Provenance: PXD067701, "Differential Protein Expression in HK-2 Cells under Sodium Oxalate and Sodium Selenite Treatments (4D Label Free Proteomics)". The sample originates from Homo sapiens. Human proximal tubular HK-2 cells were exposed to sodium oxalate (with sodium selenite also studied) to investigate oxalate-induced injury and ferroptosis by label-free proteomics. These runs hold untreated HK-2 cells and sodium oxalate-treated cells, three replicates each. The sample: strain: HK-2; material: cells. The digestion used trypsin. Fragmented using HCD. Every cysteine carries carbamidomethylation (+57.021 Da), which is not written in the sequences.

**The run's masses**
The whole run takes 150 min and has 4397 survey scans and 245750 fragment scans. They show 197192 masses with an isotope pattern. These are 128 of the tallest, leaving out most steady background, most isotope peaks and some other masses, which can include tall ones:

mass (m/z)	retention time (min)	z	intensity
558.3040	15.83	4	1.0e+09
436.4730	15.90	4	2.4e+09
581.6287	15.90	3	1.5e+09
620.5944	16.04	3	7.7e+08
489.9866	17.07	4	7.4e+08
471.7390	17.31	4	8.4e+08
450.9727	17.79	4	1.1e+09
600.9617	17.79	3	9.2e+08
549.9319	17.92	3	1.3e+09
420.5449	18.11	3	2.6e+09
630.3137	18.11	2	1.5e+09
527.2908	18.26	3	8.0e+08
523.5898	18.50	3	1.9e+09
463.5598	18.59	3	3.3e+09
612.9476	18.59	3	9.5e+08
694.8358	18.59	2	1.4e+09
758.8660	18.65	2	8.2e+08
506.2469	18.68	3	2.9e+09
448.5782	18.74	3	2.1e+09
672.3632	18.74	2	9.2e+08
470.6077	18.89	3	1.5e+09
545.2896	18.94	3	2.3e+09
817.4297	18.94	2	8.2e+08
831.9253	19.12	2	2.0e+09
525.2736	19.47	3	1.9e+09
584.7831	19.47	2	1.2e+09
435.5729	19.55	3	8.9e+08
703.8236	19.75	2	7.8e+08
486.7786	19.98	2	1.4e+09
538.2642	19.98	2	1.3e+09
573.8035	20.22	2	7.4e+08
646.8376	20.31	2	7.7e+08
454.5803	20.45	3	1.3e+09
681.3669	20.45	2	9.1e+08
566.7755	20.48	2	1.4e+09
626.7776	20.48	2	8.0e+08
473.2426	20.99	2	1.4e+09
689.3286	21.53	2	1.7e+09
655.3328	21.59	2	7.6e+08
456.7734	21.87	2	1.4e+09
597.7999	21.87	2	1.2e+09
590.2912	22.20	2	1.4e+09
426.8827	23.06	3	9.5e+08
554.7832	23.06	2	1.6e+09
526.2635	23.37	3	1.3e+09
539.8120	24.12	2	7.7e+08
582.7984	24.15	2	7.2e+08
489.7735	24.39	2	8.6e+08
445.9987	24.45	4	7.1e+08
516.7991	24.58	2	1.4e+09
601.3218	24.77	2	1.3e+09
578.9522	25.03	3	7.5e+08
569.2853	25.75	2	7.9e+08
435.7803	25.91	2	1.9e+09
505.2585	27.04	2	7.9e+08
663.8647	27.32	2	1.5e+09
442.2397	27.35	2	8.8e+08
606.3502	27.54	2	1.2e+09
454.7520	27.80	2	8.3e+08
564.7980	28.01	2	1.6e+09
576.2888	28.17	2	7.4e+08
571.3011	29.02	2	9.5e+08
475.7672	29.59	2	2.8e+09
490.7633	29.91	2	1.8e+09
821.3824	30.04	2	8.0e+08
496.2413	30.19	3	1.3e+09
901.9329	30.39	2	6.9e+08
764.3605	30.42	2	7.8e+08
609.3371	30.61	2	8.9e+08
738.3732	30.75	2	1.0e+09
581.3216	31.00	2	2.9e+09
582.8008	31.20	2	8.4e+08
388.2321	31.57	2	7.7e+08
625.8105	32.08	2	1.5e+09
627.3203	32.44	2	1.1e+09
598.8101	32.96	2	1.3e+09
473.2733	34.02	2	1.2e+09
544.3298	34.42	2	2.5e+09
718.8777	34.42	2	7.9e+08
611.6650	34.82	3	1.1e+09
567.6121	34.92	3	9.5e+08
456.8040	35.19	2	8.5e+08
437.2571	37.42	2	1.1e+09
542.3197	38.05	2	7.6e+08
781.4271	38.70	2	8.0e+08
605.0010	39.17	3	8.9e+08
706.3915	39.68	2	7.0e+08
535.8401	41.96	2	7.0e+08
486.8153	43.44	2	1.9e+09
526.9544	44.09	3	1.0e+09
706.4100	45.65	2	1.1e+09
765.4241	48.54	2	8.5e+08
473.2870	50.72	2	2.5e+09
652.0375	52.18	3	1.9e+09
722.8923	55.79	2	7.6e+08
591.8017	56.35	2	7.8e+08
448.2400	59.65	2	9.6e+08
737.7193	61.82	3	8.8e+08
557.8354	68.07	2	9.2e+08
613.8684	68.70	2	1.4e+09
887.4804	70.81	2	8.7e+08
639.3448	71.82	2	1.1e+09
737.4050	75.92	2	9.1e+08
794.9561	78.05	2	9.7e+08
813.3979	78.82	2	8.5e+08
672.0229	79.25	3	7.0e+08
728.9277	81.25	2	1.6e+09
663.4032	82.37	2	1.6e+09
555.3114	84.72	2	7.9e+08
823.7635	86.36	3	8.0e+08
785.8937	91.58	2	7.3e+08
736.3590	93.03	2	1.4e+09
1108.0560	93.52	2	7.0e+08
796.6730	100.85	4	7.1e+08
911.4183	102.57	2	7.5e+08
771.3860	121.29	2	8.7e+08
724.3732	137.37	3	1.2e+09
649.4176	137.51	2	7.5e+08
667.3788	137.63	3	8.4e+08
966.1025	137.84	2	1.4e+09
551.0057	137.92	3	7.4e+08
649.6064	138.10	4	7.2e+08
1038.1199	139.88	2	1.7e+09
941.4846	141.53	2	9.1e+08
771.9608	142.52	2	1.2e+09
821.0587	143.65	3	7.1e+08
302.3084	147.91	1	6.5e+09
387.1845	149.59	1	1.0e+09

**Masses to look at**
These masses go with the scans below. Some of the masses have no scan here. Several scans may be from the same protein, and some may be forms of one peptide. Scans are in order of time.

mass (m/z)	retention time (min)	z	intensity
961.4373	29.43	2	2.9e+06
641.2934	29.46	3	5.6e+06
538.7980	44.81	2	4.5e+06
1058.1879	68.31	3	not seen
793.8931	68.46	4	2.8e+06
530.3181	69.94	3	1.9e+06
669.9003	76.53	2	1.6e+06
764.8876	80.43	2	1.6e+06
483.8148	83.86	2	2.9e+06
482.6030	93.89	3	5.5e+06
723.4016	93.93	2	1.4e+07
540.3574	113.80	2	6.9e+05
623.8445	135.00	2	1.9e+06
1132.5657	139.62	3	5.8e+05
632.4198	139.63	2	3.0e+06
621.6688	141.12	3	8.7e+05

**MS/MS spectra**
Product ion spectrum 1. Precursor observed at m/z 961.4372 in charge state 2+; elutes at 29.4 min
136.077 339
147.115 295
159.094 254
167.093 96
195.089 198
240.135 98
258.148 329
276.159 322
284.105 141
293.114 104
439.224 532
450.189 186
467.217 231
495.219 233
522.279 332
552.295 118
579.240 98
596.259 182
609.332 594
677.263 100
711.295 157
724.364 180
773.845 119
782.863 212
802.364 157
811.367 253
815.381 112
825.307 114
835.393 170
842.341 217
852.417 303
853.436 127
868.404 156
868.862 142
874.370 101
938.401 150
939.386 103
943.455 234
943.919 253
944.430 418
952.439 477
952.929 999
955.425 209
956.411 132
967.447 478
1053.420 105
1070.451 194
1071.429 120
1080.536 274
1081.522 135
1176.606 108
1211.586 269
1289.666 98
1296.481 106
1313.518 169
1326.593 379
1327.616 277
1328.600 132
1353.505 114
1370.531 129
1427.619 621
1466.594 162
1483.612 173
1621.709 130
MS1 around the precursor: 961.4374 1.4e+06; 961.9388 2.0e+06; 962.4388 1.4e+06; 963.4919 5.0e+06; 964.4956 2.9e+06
Interpreted peaks:
| m/z | ion |
|---|---|
| 147.115 | y1 |
| 276.159 | y2 |
| 439.224 | y3 |
| 552.295 | y4 |
| 609.332 | y5 |
| 724.364 | y6 |
| 852.417 | y7 |
| 967.447 | y8 |
| 1080.536 | y9 |
| 1211.586 | y10 |
| 1326.593 | y11 |
| 1427.619 | y12 |
| 782.863 | y13 2+ |
| 1621.709 | y14 |
| 811.367 | y14 2+ |
| 868.404 | y15 2+ |
| 495.219 | b4 |
| 596.259 | b5 |
| 711.295 | b6 |
| 842.341 | b7 |
| 955.425 | b8 |
| 1070.451 | b9 |
| 1313.518 | b11 |
| 1370.531 | b12 |
| 1483.612 | b13 |
| 258.148 | y2-H2O |
| 835.393 | y7-NH3 |
| 773.845 | y13-H2O 2+ |
| 802.364 | y14-H2O 2+ |
| 284.105 | b2-NH3 |
| 579.240 | b5-NH3 |
| 825.307 | b7-NH3 |
| 938.401 | b8-NH3 |
| 1053.420 | b9-NH3 |
| 1296.481 | b11-NH3 |
| 1353.505 | b12-NH3 |
| 677.263 | b12-NH3 2+ |
| 1466.594 | b13-NH3 |
| 467.217 | a4 |
| 952.439 | precursor-H2O 2+ |
| 952.929 | precursor-NH3 2+ |
| 167.093 | internal-GH-CO |
| 195.089 | internal-GH |
| 293.114 | internal-YE |
| 136.077 | immonium Y |
| 159.094 | immonium W |
Proposed sequence: WNGHTDMIDQDGLYEK
Confidence in the match: 99%
Lower-ranked matches: n/a
From: Prenylcysteine oxidase 1 (PCYOX1, Q9UHG3)

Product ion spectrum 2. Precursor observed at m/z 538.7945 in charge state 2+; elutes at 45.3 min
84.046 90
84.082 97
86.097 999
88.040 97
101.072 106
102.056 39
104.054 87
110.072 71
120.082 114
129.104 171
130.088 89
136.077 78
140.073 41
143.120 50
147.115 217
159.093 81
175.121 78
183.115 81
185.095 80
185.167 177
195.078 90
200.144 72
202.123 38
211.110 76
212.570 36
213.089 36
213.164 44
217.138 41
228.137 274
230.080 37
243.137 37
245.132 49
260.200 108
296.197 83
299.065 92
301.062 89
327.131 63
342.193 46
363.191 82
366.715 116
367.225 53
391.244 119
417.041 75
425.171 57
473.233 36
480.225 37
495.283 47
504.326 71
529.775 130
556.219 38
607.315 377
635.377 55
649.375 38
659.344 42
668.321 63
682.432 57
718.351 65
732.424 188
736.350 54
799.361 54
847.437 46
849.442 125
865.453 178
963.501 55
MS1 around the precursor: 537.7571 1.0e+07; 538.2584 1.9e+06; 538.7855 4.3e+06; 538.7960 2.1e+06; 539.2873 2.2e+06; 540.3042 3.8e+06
Interpreted peaks:
| m/z | ion |
|---|---|
| 147.115 | y1 |
| 260.200 | y2 |
| 391.244 | y3 |
| 607.315 | y5 |
| 736.350 | y6 |
| 849.442 | y7 |
| 963.501 | y8 |
| 228.137 | b2 |
| 129.104 | y1-H2O |
| 130.088 | y1-NH3 |
| 718.351 | y6-H2O |
| 473.233 | y8-H2O 2+ |
| 211.110 | b2-NH3 |
| 668.321 | b6-H2O |
| 799.361 | b7-H2O |
| 200.144 | a2 |
| 529.775 | precursor-H2O 2+ |
| 243.137 | internal-IE |
| 84.046 | immonium E-H2O |
| 84.082 | immonium K-NH3 |
| 86.097 | immonium L/I |
| 102.056 | immonium E |
| 104.054 | immonium M |
Proposed sequence: LNIESEMIK
Confidence in the match: 99%
Lower-ranked matches: n/a
From: Bile salt export pump (ABCB11, O95342)

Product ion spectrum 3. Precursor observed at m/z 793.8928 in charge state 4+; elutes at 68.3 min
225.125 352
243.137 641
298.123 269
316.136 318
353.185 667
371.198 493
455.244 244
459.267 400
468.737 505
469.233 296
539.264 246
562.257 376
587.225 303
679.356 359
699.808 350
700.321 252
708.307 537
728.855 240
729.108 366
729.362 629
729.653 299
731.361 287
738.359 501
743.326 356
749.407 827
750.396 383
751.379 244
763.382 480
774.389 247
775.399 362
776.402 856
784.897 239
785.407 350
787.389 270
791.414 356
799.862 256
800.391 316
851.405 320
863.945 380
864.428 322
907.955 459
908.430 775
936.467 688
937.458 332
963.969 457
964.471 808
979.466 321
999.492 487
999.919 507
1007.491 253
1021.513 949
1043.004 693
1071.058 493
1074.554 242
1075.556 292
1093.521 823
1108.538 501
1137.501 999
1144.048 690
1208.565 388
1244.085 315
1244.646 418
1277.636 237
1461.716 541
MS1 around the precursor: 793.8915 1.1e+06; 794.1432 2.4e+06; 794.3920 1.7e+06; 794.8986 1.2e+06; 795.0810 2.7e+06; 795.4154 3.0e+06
Interpreted peaks:
| m/z | ion |
|---|---|
| 459.267 | y5 |
| 936.467 | y9 |
| 468.737 | y9 2+ |
| 1277.636 | y12 |
| 1461.716 | y14 |
| 731.361 | y14 2+ |
| 863.945 | y17 2+ |
| 963.969 | y19 2+ |
| 999.492 | y20 2+ |
| 1043.004 | y21 2+ |
| 1093.521 | y22 2+ |
| 729.362 | y22 3+ |
| 1144.048 | y23 2+ |
| 1244.085 | y25 2+ |
| 243.137 | b2 |
| 371.198 | b3 |
| 225.125 | b2-H2O |
| 353.185 | b3-H2O |
| 539.264 | b4-H2O |
| 964.471 | y19 2+ iso1 |
Proposed sequence: EIQWESLTTSAAEGAHPSPLMPHENPASGK
Confidence in the match: 90%
Lower-ranked matches: n/a
From: G-protein coupled receptor 143 (GPR143, P51810)

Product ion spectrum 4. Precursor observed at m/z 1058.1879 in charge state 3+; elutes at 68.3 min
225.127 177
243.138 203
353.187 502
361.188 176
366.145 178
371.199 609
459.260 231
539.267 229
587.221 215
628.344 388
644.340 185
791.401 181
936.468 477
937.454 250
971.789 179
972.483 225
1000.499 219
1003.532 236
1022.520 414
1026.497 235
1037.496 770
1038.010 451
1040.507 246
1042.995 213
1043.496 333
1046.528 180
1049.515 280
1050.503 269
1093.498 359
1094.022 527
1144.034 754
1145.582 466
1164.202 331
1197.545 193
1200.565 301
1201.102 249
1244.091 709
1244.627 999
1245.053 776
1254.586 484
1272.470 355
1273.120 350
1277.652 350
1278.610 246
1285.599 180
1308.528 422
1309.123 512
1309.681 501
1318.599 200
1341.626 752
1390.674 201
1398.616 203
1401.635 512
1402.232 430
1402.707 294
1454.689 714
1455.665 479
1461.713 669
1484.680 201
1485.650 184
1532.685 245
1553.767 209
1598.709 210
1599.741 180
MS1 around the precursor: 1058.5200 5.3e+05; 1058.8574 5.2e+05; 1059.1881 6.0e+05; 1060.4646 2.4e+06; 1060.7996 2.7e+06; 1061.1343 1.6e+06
Same neutral mass as scan 3, at another charge and at about the same time. Recurring here: that scan's y5, y9, y12, y14, y21 2+, y22 2+, y23 2+ and y25 2+.
Interpreted peaks:
| m/z | ion |
|---|---|
| 459.260 | y5 |
| 936.468 | y9 |
| 1277.652 | y12 |
| 1461.713 | y14 |
| 1042.995 | y21 2+ |
| 1093.498 | y22 2+ |
| 1144.034 | y23 2+ |
| 1200.565 | y24 2+ |
| 1244.091 | y25 2+ |
| 1401.635 | y27 2+ |
| 243.138 | b2 |
| 371.199 | b3 |
| 225.127 | b2-H2O |
| 353.187 | b3-H2O |
| 539.267 | b4-H2O |
| 1043.496 | y21 2+ iso1 |
Proposed sequence: EIQWESLTTSAAEGAHPSPLMPHENPASGK
Confidence in the match: 90%
Lower-ranked matches: n/a
From: G-protein coupled receptor 143 (GPR143, P51810)

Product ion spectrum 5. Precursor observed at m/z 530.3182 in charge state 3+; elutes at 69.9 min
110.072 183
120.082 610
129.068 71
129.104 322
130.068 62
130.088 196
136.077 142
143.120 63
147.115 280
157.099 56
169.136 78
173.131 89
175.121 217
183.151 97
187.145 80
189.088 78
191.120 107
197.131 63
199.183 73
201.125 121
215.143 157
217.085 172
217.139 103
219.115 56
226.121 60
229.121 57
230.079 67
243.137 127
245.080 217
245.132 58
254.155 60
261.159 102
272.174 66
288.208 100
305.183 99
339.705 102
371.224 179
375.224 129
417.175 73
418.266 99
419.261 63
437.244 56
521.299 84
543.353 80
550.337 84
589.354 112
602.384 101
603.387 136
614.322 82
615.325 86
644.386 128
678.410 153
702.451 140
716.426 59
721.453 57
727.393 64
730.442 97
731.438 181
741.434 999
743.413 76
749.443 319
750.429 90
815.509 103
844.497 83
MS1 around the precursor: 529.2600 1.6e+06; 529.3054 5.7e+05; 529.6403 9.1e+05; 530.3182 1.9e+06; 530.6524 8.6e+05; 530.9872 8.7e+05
Interpreted peaks:
| m/z | ion |
|---|---|
| 175.121 | y1 |
| 288.208 | y2 |
| 644.386 | y5 |
| 741.434 | y6 |
| 371.224 | y6 2+ |
| 550.337 | b5 |
| 678.410 | b6 |
| 339.705 | b6 2+ |
| 749.443 | b7 |
| 375.224 | b7 2+ |
| 731.438 | b7-H2O |
| 110.072 | immonium H |
Proposed sequence: LHSVLQAVPLNELR
Confidence in the match: 99%
Lower-ranked matches: n/a
From: 26S proteasome non-ATPase regulatory subunit 5 (PSMD5, Q16401)

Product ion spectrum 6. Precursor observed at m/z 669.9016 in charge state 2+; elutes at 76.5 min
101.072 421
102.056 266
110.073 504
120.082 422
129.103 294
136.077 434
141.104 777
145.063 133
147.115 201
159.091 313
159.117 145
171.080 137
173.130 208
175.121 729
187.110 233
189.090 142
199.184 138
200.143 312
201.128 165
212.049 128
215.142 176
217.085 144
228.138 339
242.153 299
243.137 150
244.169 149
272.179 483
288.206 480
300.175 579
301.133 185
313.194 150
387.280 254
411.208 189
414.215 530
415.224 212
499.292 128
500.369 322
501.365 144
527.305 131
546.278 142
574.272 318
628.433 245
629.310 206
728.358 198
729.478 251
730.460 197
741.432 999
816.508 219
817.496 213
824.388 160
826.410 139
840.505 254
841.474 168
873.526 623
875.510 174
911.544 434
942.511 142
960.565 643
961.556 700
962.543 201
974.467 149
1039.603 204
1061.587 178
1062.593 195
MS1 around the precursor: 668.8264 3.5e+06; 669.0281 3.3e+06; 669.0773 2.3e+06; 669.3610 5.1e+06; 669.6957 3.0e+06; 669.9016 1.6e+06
Against scan 5, the neutral mass is about 250.14 Da lighter. The peaks in common include that scan's y1, y2 and y6. Shifted by that mass: scan 5's b7 to 499.292 (b5 here).
Interpreted peaks:
| m/z | ion |
|---|---|
| 175.121 | y1 |
| 288.206 | y2 |
| 741.432 | y6 |
| 840.505 | y7 |
| 911.544 | y8 |
| 1039.603 | y9 |
| 187.110 | b2 |
| 499.292 | b5 |
| 159.117 | a2 |
| 101.072 | immonium Q |
| 102.056 | immonium E |
Proposed sequence: SVLQAVPLNELR
Confidence in the match: 99%
Lower-ranked matches: n/a
From: 26S proteasome non-ATPase regulatory subunit 5 (PSMD5, Q16401)

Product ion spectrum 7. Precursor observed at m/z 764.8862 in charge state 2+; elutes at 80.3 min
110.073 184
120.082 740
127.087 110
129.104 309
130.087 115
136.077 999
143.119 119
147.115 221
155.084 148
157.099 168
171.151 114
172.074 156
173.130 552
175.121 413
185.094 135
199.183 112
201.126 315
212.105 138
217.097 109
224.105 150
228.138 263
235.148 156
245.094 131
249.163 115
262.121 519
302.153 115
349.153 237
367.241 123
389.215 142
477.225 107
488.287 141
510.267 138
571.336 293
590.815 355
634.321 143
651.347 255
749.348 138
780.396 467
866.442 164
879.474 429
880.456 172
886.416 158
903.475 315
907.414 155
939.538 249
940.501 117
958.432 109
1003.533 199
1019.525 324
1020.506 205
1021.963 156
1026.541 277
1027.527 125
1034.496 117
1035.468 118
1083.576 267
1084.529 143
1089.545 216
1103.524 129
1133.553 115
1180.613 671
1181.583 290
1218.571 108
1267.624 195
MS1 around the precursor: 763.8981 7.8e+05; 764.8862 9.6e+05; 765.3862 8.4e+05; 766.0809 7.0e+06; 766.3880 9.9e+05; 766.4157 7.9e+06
Interpreted peaks:
| m/z | ion |
|---|---|
| 175.121 | y1 |
| 389.215 | y3 |
| 488.287 | y4 |
| 651.347 | y5 |
| 780.396 | y6 |
| 879.474 | y7 |
| 1026.541 | y8 |
| 1083.576 | y9 |
| 1180.613 | y10 |
| 590.815 | y10 2+ |
| 1267.624 | y11 |
| 634.321 | y11 2+ |
| 262.121 | b2 |
| 349.153 | b3 |
| 749.348 | b7 |
| 245.094 | b2-NH3 |
| 127.087 | internal-PG-CO |
| 155.084 | internal-PG |
| 157.099 | internal-SP-CO |
| 185.094 | internal-SP |
| 302.153 | internal-PGF |
| 120.082 | immonium F |
| 136.077 | immonium Y |
Proposed sequence: FNSPGFVEYVVDR
Confidence in the match: 99%
Lower-ranked matches: n/a
From: 26S proteasome non-ATPase regulatory subunit 5 (PSMD5, Q16401)

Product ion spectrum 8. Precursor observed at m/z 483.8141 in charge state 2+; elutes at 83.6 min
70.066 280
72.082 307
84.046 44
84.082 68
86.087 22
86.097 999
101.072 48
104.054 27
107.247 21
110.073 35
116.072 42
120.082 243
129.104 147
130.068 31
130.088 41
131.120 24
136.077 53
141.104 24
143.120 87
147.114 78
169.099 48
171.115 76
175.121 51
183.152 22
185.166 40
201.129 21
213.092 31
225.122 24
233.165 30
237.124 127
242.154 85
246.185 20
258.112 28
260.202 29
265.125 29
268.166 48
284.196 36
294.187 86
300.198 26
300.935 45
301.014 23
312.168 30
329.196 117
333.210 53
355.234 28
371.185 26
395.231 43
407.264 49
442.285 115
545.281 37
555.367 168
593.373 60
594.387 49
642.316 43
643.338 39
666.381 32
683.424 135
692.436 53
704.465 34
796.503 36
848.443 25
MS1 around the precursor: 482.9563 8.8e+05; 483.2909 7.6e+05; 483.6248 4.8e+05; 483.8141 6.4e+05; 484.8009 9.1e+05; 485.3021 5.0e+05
Interpreted peaks:
| m/z | ion |
|---|---|
| 175.121 | y1 |
| 329.196 | y3 |
| 442.285 | y4 |
| 555.367 | y5 |
| 683.424 | y6 |
| 796.503 | y7 |
| 171.115 | b2 |
| 284.196 | b3 |
| 312.168 | y3-NH3 |
| 666.381 | y6-NH3 |
| 395.231 | b4-NH3 |
| 143.120 | a2 |
| 242.154 | internal-LQ |
| 268.166 | internal-LPG |
| 70.066 | immonium P |
| 84.046 | immonium Q-NH3 |
| 86.097 | immonium L/I |
| 101.072 | immonium Q |
Proposed sequence: GLLQLLPGR
Confidence in the match: 99%
Lower-ranked matches: n/a
From: G-protein coupled receptor 143 (GPR143, P51810)

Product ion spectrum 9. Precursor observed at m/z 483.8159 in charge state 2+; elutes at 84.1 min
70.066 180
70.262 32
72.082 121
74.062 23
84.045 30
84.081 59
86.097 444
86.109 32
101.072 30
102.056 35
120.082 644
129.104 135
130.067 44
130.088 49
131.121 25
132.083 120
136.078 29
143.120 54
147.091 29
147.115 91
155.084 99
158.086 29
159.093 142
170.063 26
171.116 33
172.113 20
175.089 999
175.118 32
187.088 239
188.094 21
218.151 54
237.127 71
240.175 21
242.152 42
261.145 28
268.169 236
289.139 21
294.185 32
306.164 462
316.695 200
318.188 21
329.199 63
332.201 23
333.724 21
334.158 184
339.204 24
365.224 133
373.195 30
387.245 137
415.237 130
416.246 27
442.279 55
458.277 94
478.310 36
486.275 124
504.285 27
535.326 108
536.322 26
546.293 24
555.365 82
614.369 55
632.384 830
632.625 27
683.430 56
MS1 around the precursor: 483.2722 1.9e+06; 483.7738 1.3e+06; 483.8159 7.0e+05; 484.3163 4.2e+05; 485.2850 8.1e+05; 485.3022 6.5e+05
The same precursor as scan 8 and at about the same time. The peaks in common include that scan's b2, y1, y3, y4, y5 and y6.
Interpreted peaks:
| m/z | ion |
|---|---|
| 175.118 | y1 |
| 329.199 | y3 |
| 442.279 | y4 |
| 555.365 | y5 |
| 683.430 | y6 |
| 171.116 | b2 |
| 143.120 | a2 |
| 70.066 | immonium P |
| 84.045 | immonium Q-NH3 |
| 86.097 | immonium L/I |
| 101.072 | immonium Q |
Proposed sequence: GLLQLLPGR
Confidence in the match: 60%
Lower-ranked matches: anything else, 40%
From: G-protein coupled receptor 143 (GPR143, P51810), if the peptide is right

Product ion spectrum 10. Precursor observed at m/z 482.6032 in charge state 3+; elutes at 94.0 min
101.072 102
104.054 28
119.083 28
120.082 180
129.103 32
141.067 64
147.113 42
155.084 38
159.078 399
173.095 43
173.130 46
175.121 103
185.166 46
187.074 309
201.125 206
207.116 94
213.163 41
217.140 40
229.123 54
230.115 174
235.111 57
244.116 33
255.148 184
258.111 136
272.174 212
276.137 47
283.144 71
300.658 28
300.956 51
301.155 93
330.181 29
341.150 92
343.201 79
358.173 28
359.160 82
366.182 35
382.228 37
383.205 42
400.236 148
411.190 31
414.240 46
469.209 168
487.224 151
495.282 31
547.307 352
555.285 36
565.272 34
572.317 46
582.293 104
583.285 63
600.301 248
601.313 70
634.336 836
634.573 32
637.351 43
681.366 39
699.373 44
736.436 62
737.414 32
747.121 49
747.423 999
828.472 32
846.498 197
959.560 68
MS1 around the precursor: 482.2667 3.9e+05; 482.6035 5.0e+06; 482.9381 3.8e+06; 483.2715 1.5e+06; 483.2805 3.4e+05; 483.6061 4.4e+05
Interpreted peaks:
| m/z | ion |
|---|---|
| 175.121 | y1 |
| 272.174 | y2 |
| 400.236 | y3 |
| 547.307 | y4 |
| 634.336 | y5 |
| 747.423 | y6 |
| 846.498 | y7 |
| 959.560 | y8 |
| 187.074 | b2 |
| 258.111 | b3 |
| 359.160 | b4 |
| 487.224 | b5 |
| 600.301 | b6 |
| 699.373 | b7 |
| 255.148 | y2-NH3 |
| 383.205 | y3-NH3 |
| 828.472 | y7-H2O |
| 341.150 | b4-H2O |
| 469.209 | b5-H2O |
| 582.293 | b6-H2O |
| 583.285 | b6-NH3 |
| 681.366 | b7-H2O |
| 159.078 | a2 |
| 230.115 | a3 |
| 155.084 | internal-AT-H2O |
| 173.095 | internal-AT |
| 173.130 | internal-LS-CO |
| 185.166 | internal-LV-CO |
| 201.125 | internal-LS |
| 207.116 | internal-SF-CO |
| 213.163 | internal-LV |
| 235.111 | internal-SF |
| 276.137 | internal-FQ |
| 283.144 | internal-ATQ-H2O |
| 301.155 | internal-ATQ |
| 343.201 | internal-TQL |
| 414.240 | internal-ATQL |
| 101.072 | immonium Q |
| 120.082 | immonium F |
Proposed sequence: DAATQLVLSFQPR
Confidence in the match: 99%
Lower-ranked matches: n/a
From: G-protein coupled receptor 143 (GPR143, P51810)

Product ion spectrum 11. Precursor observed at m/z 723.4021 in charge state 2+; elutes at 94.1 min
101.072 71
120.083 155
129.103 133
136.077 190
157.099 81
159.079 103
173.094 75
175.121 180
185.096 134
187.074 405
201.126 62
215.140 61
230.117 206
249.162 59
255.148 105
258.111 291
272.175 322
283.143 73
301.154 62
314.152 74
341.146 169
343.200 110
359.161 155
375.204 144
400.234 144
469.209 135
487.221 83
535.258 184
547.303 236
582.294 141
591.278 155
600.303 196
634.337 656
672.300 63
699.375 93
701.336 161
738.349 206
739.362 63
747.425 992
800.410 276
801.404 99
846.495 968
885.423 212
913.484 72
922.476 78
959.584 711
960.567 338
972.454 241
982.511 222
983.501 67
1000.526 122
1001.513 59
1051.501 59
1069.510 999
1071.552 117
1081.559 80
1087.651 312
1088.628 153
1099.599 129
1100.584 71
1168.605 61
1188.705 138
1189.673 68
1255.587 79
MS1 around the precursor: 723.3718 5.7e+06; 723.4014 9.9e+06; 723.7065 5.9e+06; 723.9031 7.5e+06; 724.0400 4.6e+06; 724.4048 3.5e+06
Same neutral mass as scan 10, at another charge and at about the same time. Shared peaks include scan 10's b7, y1, y2, y3, y4, y5, y6 and y7.
Interpreted peaks:
| m/z | ion |
|---|---|
| 175.121 | y1 |
| 272.175 | y2 |
| 400.234 | y3 |
| 547.303 | y4 |
| 634.337 | y5 |
| 747.425 | y6 |
| 846.495 | y7 |
| 959.584 | y8 |
| 1087.651 | y9 |
| 187.074 | b2 |
| 258.111 | b3 |
| 359.161 | b4 |
| 487.221 | b5 |
| 600.303 | b6 |
| 699.375 | b7 |
| 255.148 | y2-NH3 |
| 341.146 | b4-H2O |
| 469.209 | b5-H2O |
| 582.294 | b6-H2O |
| 159.079 | a2 |
| 230.117 | a3 |
| 173.094 | internal-AT |
| 201.126 | internal-LS |
| 283.143 | internal-ATQ-H2O |
| 301.154 | internal-ATQ |
| 343.200 | internal-TQL |
| 101.072 | immonium Q |
| 120.083 | immonium F |
Proposed sequence: DAATQLVLSFQPR
Confidence in the match: 99%
Lower-ranked matches: n/a
From: G-protein coupled receptor 143 (GPR143, P51810)
Apparently also in the isolation window: KPVTDCVISVPSFFTDAER (3+), giving y3 375.204, y5 591.278, b6 701.336, y6 738.349, b7 800.410, y7 885.423, y8 972.454, b9 1000.526, y9 1069.510, b10 1099.599

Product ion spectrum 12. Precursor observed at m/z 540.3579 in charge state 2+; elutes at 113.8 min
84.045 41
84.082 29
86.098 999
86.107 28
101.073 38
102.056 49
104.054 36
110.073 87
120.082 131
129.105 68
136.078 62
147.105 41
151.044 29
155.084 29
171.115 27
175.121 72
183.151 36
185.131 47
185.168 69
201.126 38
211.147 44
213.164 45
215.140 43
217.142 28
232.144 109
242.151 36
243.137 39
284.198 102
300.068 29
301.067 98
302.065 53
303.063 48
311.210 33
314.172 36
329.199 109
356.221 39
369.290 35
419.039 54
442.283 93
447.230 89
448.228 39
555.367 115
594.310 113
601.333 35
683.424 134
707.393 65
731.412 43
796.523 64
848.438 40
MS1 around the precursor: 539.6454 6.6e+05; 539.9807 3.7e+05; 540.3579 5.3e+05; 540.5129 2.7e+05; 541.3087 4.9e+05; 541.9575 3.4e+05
Compared with scan 8, the neutral mass is about 113.09 Da heavier. Shared peaks include that scan's y1, y3, y4, y5 and y6. Shifted by that mass: that scan's b2 to 284.198 (b3 here).
Interpreted peaks:
| m/z | ion |
|---|---|
| 175.121 | y1 |
| 232.144 | y2 |
| 329.199 | y3 |
| 442.283 | y4 |
| 555.367 | y5 |
| 683.424 | y6 |
| 796.523 | y7 |
| 171.115 | b2 |
| 284.198 | b3 |
| 155.084 | internal-PG |
| 183.151 | internal-LP-CO |
| 211.147 | internal-LP |
| 242.151 | internal-LQ |
| 84.045 | immonium Q-NH3 |
| 86.098 | immonium L/I |
| 101.073 | immonium Q |
Proposed sequence: LGLLQLLPGR
Confidence in the match: 99%
Lower-ranked matches: n/a
From: G-protein coupled receptor 143 (GPR143, P51810)

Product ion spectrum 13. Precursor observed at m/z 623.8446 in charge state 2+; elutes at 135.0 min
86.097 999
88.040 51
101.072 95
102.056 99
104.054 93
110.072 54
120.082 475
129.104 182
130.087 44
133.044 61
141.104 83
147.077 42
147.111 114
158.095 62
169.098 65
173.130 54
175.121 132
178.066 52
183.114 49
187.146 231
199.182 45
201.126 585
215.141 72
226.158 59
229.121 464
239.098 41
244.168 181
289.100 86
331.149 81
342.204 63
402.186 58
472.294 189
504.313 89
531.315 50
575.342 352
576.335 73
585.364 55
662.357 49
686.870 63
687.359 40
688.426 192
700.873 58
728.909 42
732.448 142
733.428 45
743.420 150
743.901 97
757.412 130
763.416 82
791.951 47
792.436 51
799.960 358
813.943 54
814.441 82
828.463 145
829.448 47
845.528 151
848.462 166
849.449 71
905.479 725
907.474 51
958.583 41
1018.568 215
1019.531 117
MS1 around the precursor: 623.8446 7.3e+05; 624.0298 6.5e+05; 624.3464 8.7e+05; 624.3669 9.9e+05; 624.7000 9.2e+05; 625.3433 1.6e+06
Interpreted peaks:
| m/z | ion |
|---|---|
| 175.121 | y1 |
| 575.342 | y5 |
| 688.426 | y6 |
| 848.462 | y7 |
| 905.479 | y8 |
| 1018.568 | y9 |
| 229.121 | b2 |
| 342.204 | b3 |
| 158.095 | y1-NH3 |
| 88.040 | a1 |
| 201.126 | a2 |
| 331.149 | internal-LGC |
| 86.097 | immonium L/I |
| 104.054 | immonium M |
| 133.044 | immonium C(cam) |
Proposed sequence: DLLGCLGMVIR
Confidence in the match: 99%
Lower-ranked matches: n/a
From: G-protein coupled receptor 143 (GPR143, P51810)

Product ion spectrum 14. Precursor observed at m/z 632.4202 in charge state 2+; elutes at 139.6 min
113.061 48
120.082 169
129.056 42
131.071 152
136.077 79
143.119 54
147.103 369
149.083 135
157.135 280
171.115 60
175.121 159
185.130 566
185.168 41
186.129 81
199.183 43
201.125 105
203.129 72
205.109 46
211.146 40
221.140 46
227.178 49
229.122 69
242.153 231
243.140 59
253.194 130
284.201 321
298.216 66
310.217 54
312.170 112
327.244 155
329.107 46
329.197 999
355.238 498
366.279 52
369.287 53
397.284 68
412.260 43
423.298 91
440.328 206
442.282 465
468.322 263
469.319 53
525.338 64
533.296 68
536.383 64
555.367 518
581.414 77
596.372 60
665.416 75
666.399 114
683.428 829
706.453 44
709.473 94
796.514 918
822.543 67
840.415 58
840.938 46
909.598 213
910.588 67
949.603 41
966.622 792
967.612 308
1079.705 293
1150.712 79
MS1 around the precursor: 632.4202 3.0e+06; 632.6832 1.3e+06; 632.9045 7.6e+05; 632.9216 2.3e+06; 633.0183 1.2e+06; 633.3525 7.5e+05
Against scan 12, this peptide measures about 184.12 Da heavier. Recurring here: scan 12's y1, y3, y4, y5, y6 and y7. Moved by the same mass: scan 12's b2 to 355.238 (b4 here), b3 to 468.322 (b5 here).
Interpreted peaks:
| m/z | ion |
|---|---|
| 175.121 | y1 |
| 329.197 | y3 |
| 442.282 | y4 |
| 555.367 | y5 |
| 683.428 | y6 |
| 796.514 | y7 |
| 909.598 | y8 |
| 966.622 | y9 |
| 1079.705 | y10 |
| 185.130 | b2 |
| 298.216 | b3 |
| 355.238 | b4 |
| 468.322 | b5 |
| 581.414 | b6 |
| 709.473 | b7 |
| 312.170 | y3-NH3 |
| 666.399 | y6-NH3 |
| 157.135 | a2 |
| 327.244 | a4 |
| 440.328 | a5 |
| 143.119 | internal-LG-CO |
| 171.115 | internal-LG |
| 199.183 | internal-LL-CO |
| 211.146 | internal-LP |
| 227.178 | internal-LL |
| 242.153 | internal-LQ |
| 284.201 | internal-LGL |
| 397.284 | internal-LGLL |
| 412.260 | internal-GLLQ |
Proposed sequence: LALGLLQLLPGR
Confidence in the match: 99%
Lower-ranked matches: n/a
From: G-protein coupled receptor 143 (GPR143, P51810)

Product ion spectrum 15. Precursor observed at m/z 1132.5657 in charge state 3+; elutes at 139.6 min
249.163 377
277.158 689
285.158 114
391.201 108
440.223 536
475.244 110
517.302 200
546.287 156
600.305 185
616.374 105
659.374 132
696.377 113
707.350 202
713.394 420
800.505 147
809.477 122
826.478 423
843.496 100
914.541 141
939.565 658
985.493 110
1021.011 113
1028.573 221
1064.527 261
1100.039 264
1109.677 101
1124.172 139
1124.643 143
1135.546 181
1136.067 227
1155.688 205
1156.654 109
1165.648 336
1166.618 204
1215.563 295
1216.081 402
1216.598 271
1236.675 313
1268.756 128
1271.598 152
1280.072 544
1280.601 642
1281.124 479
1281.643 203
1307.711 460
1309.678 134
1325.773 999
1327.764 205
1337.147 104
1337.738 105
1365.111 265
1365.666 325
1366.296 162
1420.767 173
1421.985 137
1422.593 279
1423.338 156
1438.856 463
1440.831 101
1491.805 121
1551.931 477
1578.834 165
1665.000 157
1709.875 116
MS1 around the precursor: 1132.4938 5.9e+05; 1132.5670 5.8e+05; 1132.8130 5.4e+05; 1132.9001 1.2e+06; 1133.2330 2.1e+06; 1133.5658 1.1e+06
Interpreted peaks:
| m/z | ion |
|---|---|
| 475.244 | y3 |
| 546.287 | y4 |
| 659.374 | y5 |
| 843.496 | y7 |
| 1028.573 | y9 |
| 1236.675 | y11 |
| 1307.711 | y12 |
| 1420.767 | y13 |
| 1491.805 | y14 |
| 1578.834 | y15 |
| 1709.875 | y16 |
| 985.493 | y18 2+ |
| 1021.011 | y19 2+ |
| 1064.527 | y20 2+ |
| 1100.039 | y21 2+ |
| 1135.546 | y22 2+ |
| 1215.563 | y23 2+ |
| 277.158 | b2 |
| 440.223 | b3 |
| 1271.598 | y24-NH3 2+ |
| 707.350 | b6-NH3 |
| 249.163 | a2 |
| 285.158 | internal-LNG |
| 391.201 | internal-YLN |
Proposed sequence: LYYLNGIECAASAMEMSAIAAHNAALLAYHR
Confidence in the match: 99%
Lower-ranked matches: n/a
From: Prenylcysteine oxidase 1 (PCYOX1, Q9UHG3)

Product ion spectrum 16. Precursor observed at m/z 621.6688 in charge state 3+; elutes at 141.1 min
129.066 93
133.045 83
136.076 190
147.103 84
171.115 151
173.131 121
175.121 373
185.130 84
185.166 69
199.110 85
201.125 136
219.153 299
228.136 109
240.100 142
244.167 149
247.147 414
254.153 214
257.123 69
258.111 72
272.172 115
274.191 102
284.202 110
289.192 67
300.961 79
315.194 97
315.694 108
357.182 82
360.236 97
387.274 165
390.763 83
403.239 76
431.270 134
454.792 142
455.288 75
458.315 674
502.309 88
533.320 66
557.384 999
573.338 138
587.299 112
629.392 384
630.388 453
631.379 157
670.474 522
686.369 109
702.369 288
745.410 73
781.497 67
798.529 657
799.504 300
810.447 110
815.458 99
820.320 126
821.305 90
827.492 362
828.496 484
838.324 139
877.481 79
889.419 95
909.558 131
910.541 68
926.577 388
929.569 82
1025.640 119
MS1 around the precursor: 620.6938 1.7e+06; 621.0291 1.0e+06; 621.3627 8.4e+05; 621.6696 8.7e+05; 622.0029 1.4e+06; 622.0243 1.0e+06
Interpreted peaks:
| m/z | ion |
|---|---|
| 175.121 | y1 |
| 274.191 | y2 |
| 387.274 | y3 |
| 458.315 | y4 |
| 557.384 | y5 |
| 670.474 | y6 |
| 798.529 | y7 |
| 926.577 | y8 |
| 1025.640 | y9 |
| 838.324 | b8 |
| 781.497 | y7-NH3 |
| 909.558 | y8-NH3 |
| 455.288 | y8-NH3 2+ |
| 254.153 | b3-H2O |
| 820.320 | b8-H2O |
| 244.167 | a3 |
| 171.115 | internal-VA |
| 185.130 | internal-AL |
| 228.136 | internal-VQ |
| 284.202 | internal-LVA |
| 133.045 | immonium C(cam) |
Proposed sequence: GTLCSMGMVQQLVALVR
Confidence in the match: 99%
Lower-ranked matches: n/a
From: Hsp70-binding protein 1 (HSPBP1, Q9NZL4)

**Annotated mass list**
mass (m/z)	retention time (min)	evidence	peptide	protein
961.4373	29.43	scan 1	WNGHTDMIDQDGLYEK	PCYOX1
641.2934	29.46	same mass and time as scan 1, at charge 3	WNGHTDMIDQDGLYEK	PCYOX1
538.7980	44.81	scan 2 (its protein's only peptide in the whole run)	LNIESEMIK	ABCB11 (rests on one peptide)
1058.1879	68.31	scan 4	EIQWESLTTSAAEGAHPSPLMPHENPASGK	GPR143
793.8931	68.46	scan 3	EIQWESLTTSAAEGAHPSPLMPHENPASGK	GPR143
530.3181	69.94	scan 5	LHSVLQAVPLNELR	PSMD5
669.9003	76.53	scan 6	SVLQAVPLNELR	PSMD5
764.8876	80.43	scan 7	FNSPGFVEYVVDR	PSMD5
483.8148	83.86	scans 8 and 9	GLLQLLPGR	GPR143
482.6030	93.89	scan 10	DAATQLVLSFQPR	GPR143
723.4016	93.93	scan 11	DAATQLVLSFQPR	GPR143
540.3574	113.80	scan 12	LGLLQLLPGR	GPR143
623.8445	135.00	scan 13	DLLGCLGMVIR	GPR143
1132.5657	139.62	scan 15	LYYLNGIECAASAMEMSAIAAHNAALLAYHR	PCYOX1
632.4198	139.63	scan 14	LALGLLQLLPGR	GPR143
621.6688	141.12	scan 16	GTLCSMGMVQQLVALVR	HSPBP1

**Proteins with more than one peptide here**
- Scans 1 and 15: 2 peptides of Prenylcysteine oxidase 1 (PCYOX1, Q9UHG3). These scans cover residues 454-500 of its 505 residues.
- Scans 3, 4, 8, 10, 11, 12, 13 and 14: 6 peptides of G-protein coupled receptor 143 (GPR143, P51810). These scans cover residues 15-27, 41-52, 78-88 and 326-355 of its 404 residues. Scan 9 may belong here too.
- Scans 5, 6 and 7: 3 peptides of 26S proteasome non-ATPase regulatory subunit 5 (PSMD5, Q16401). These scans cover residues 25-38 and 432-444 of its 504 residues.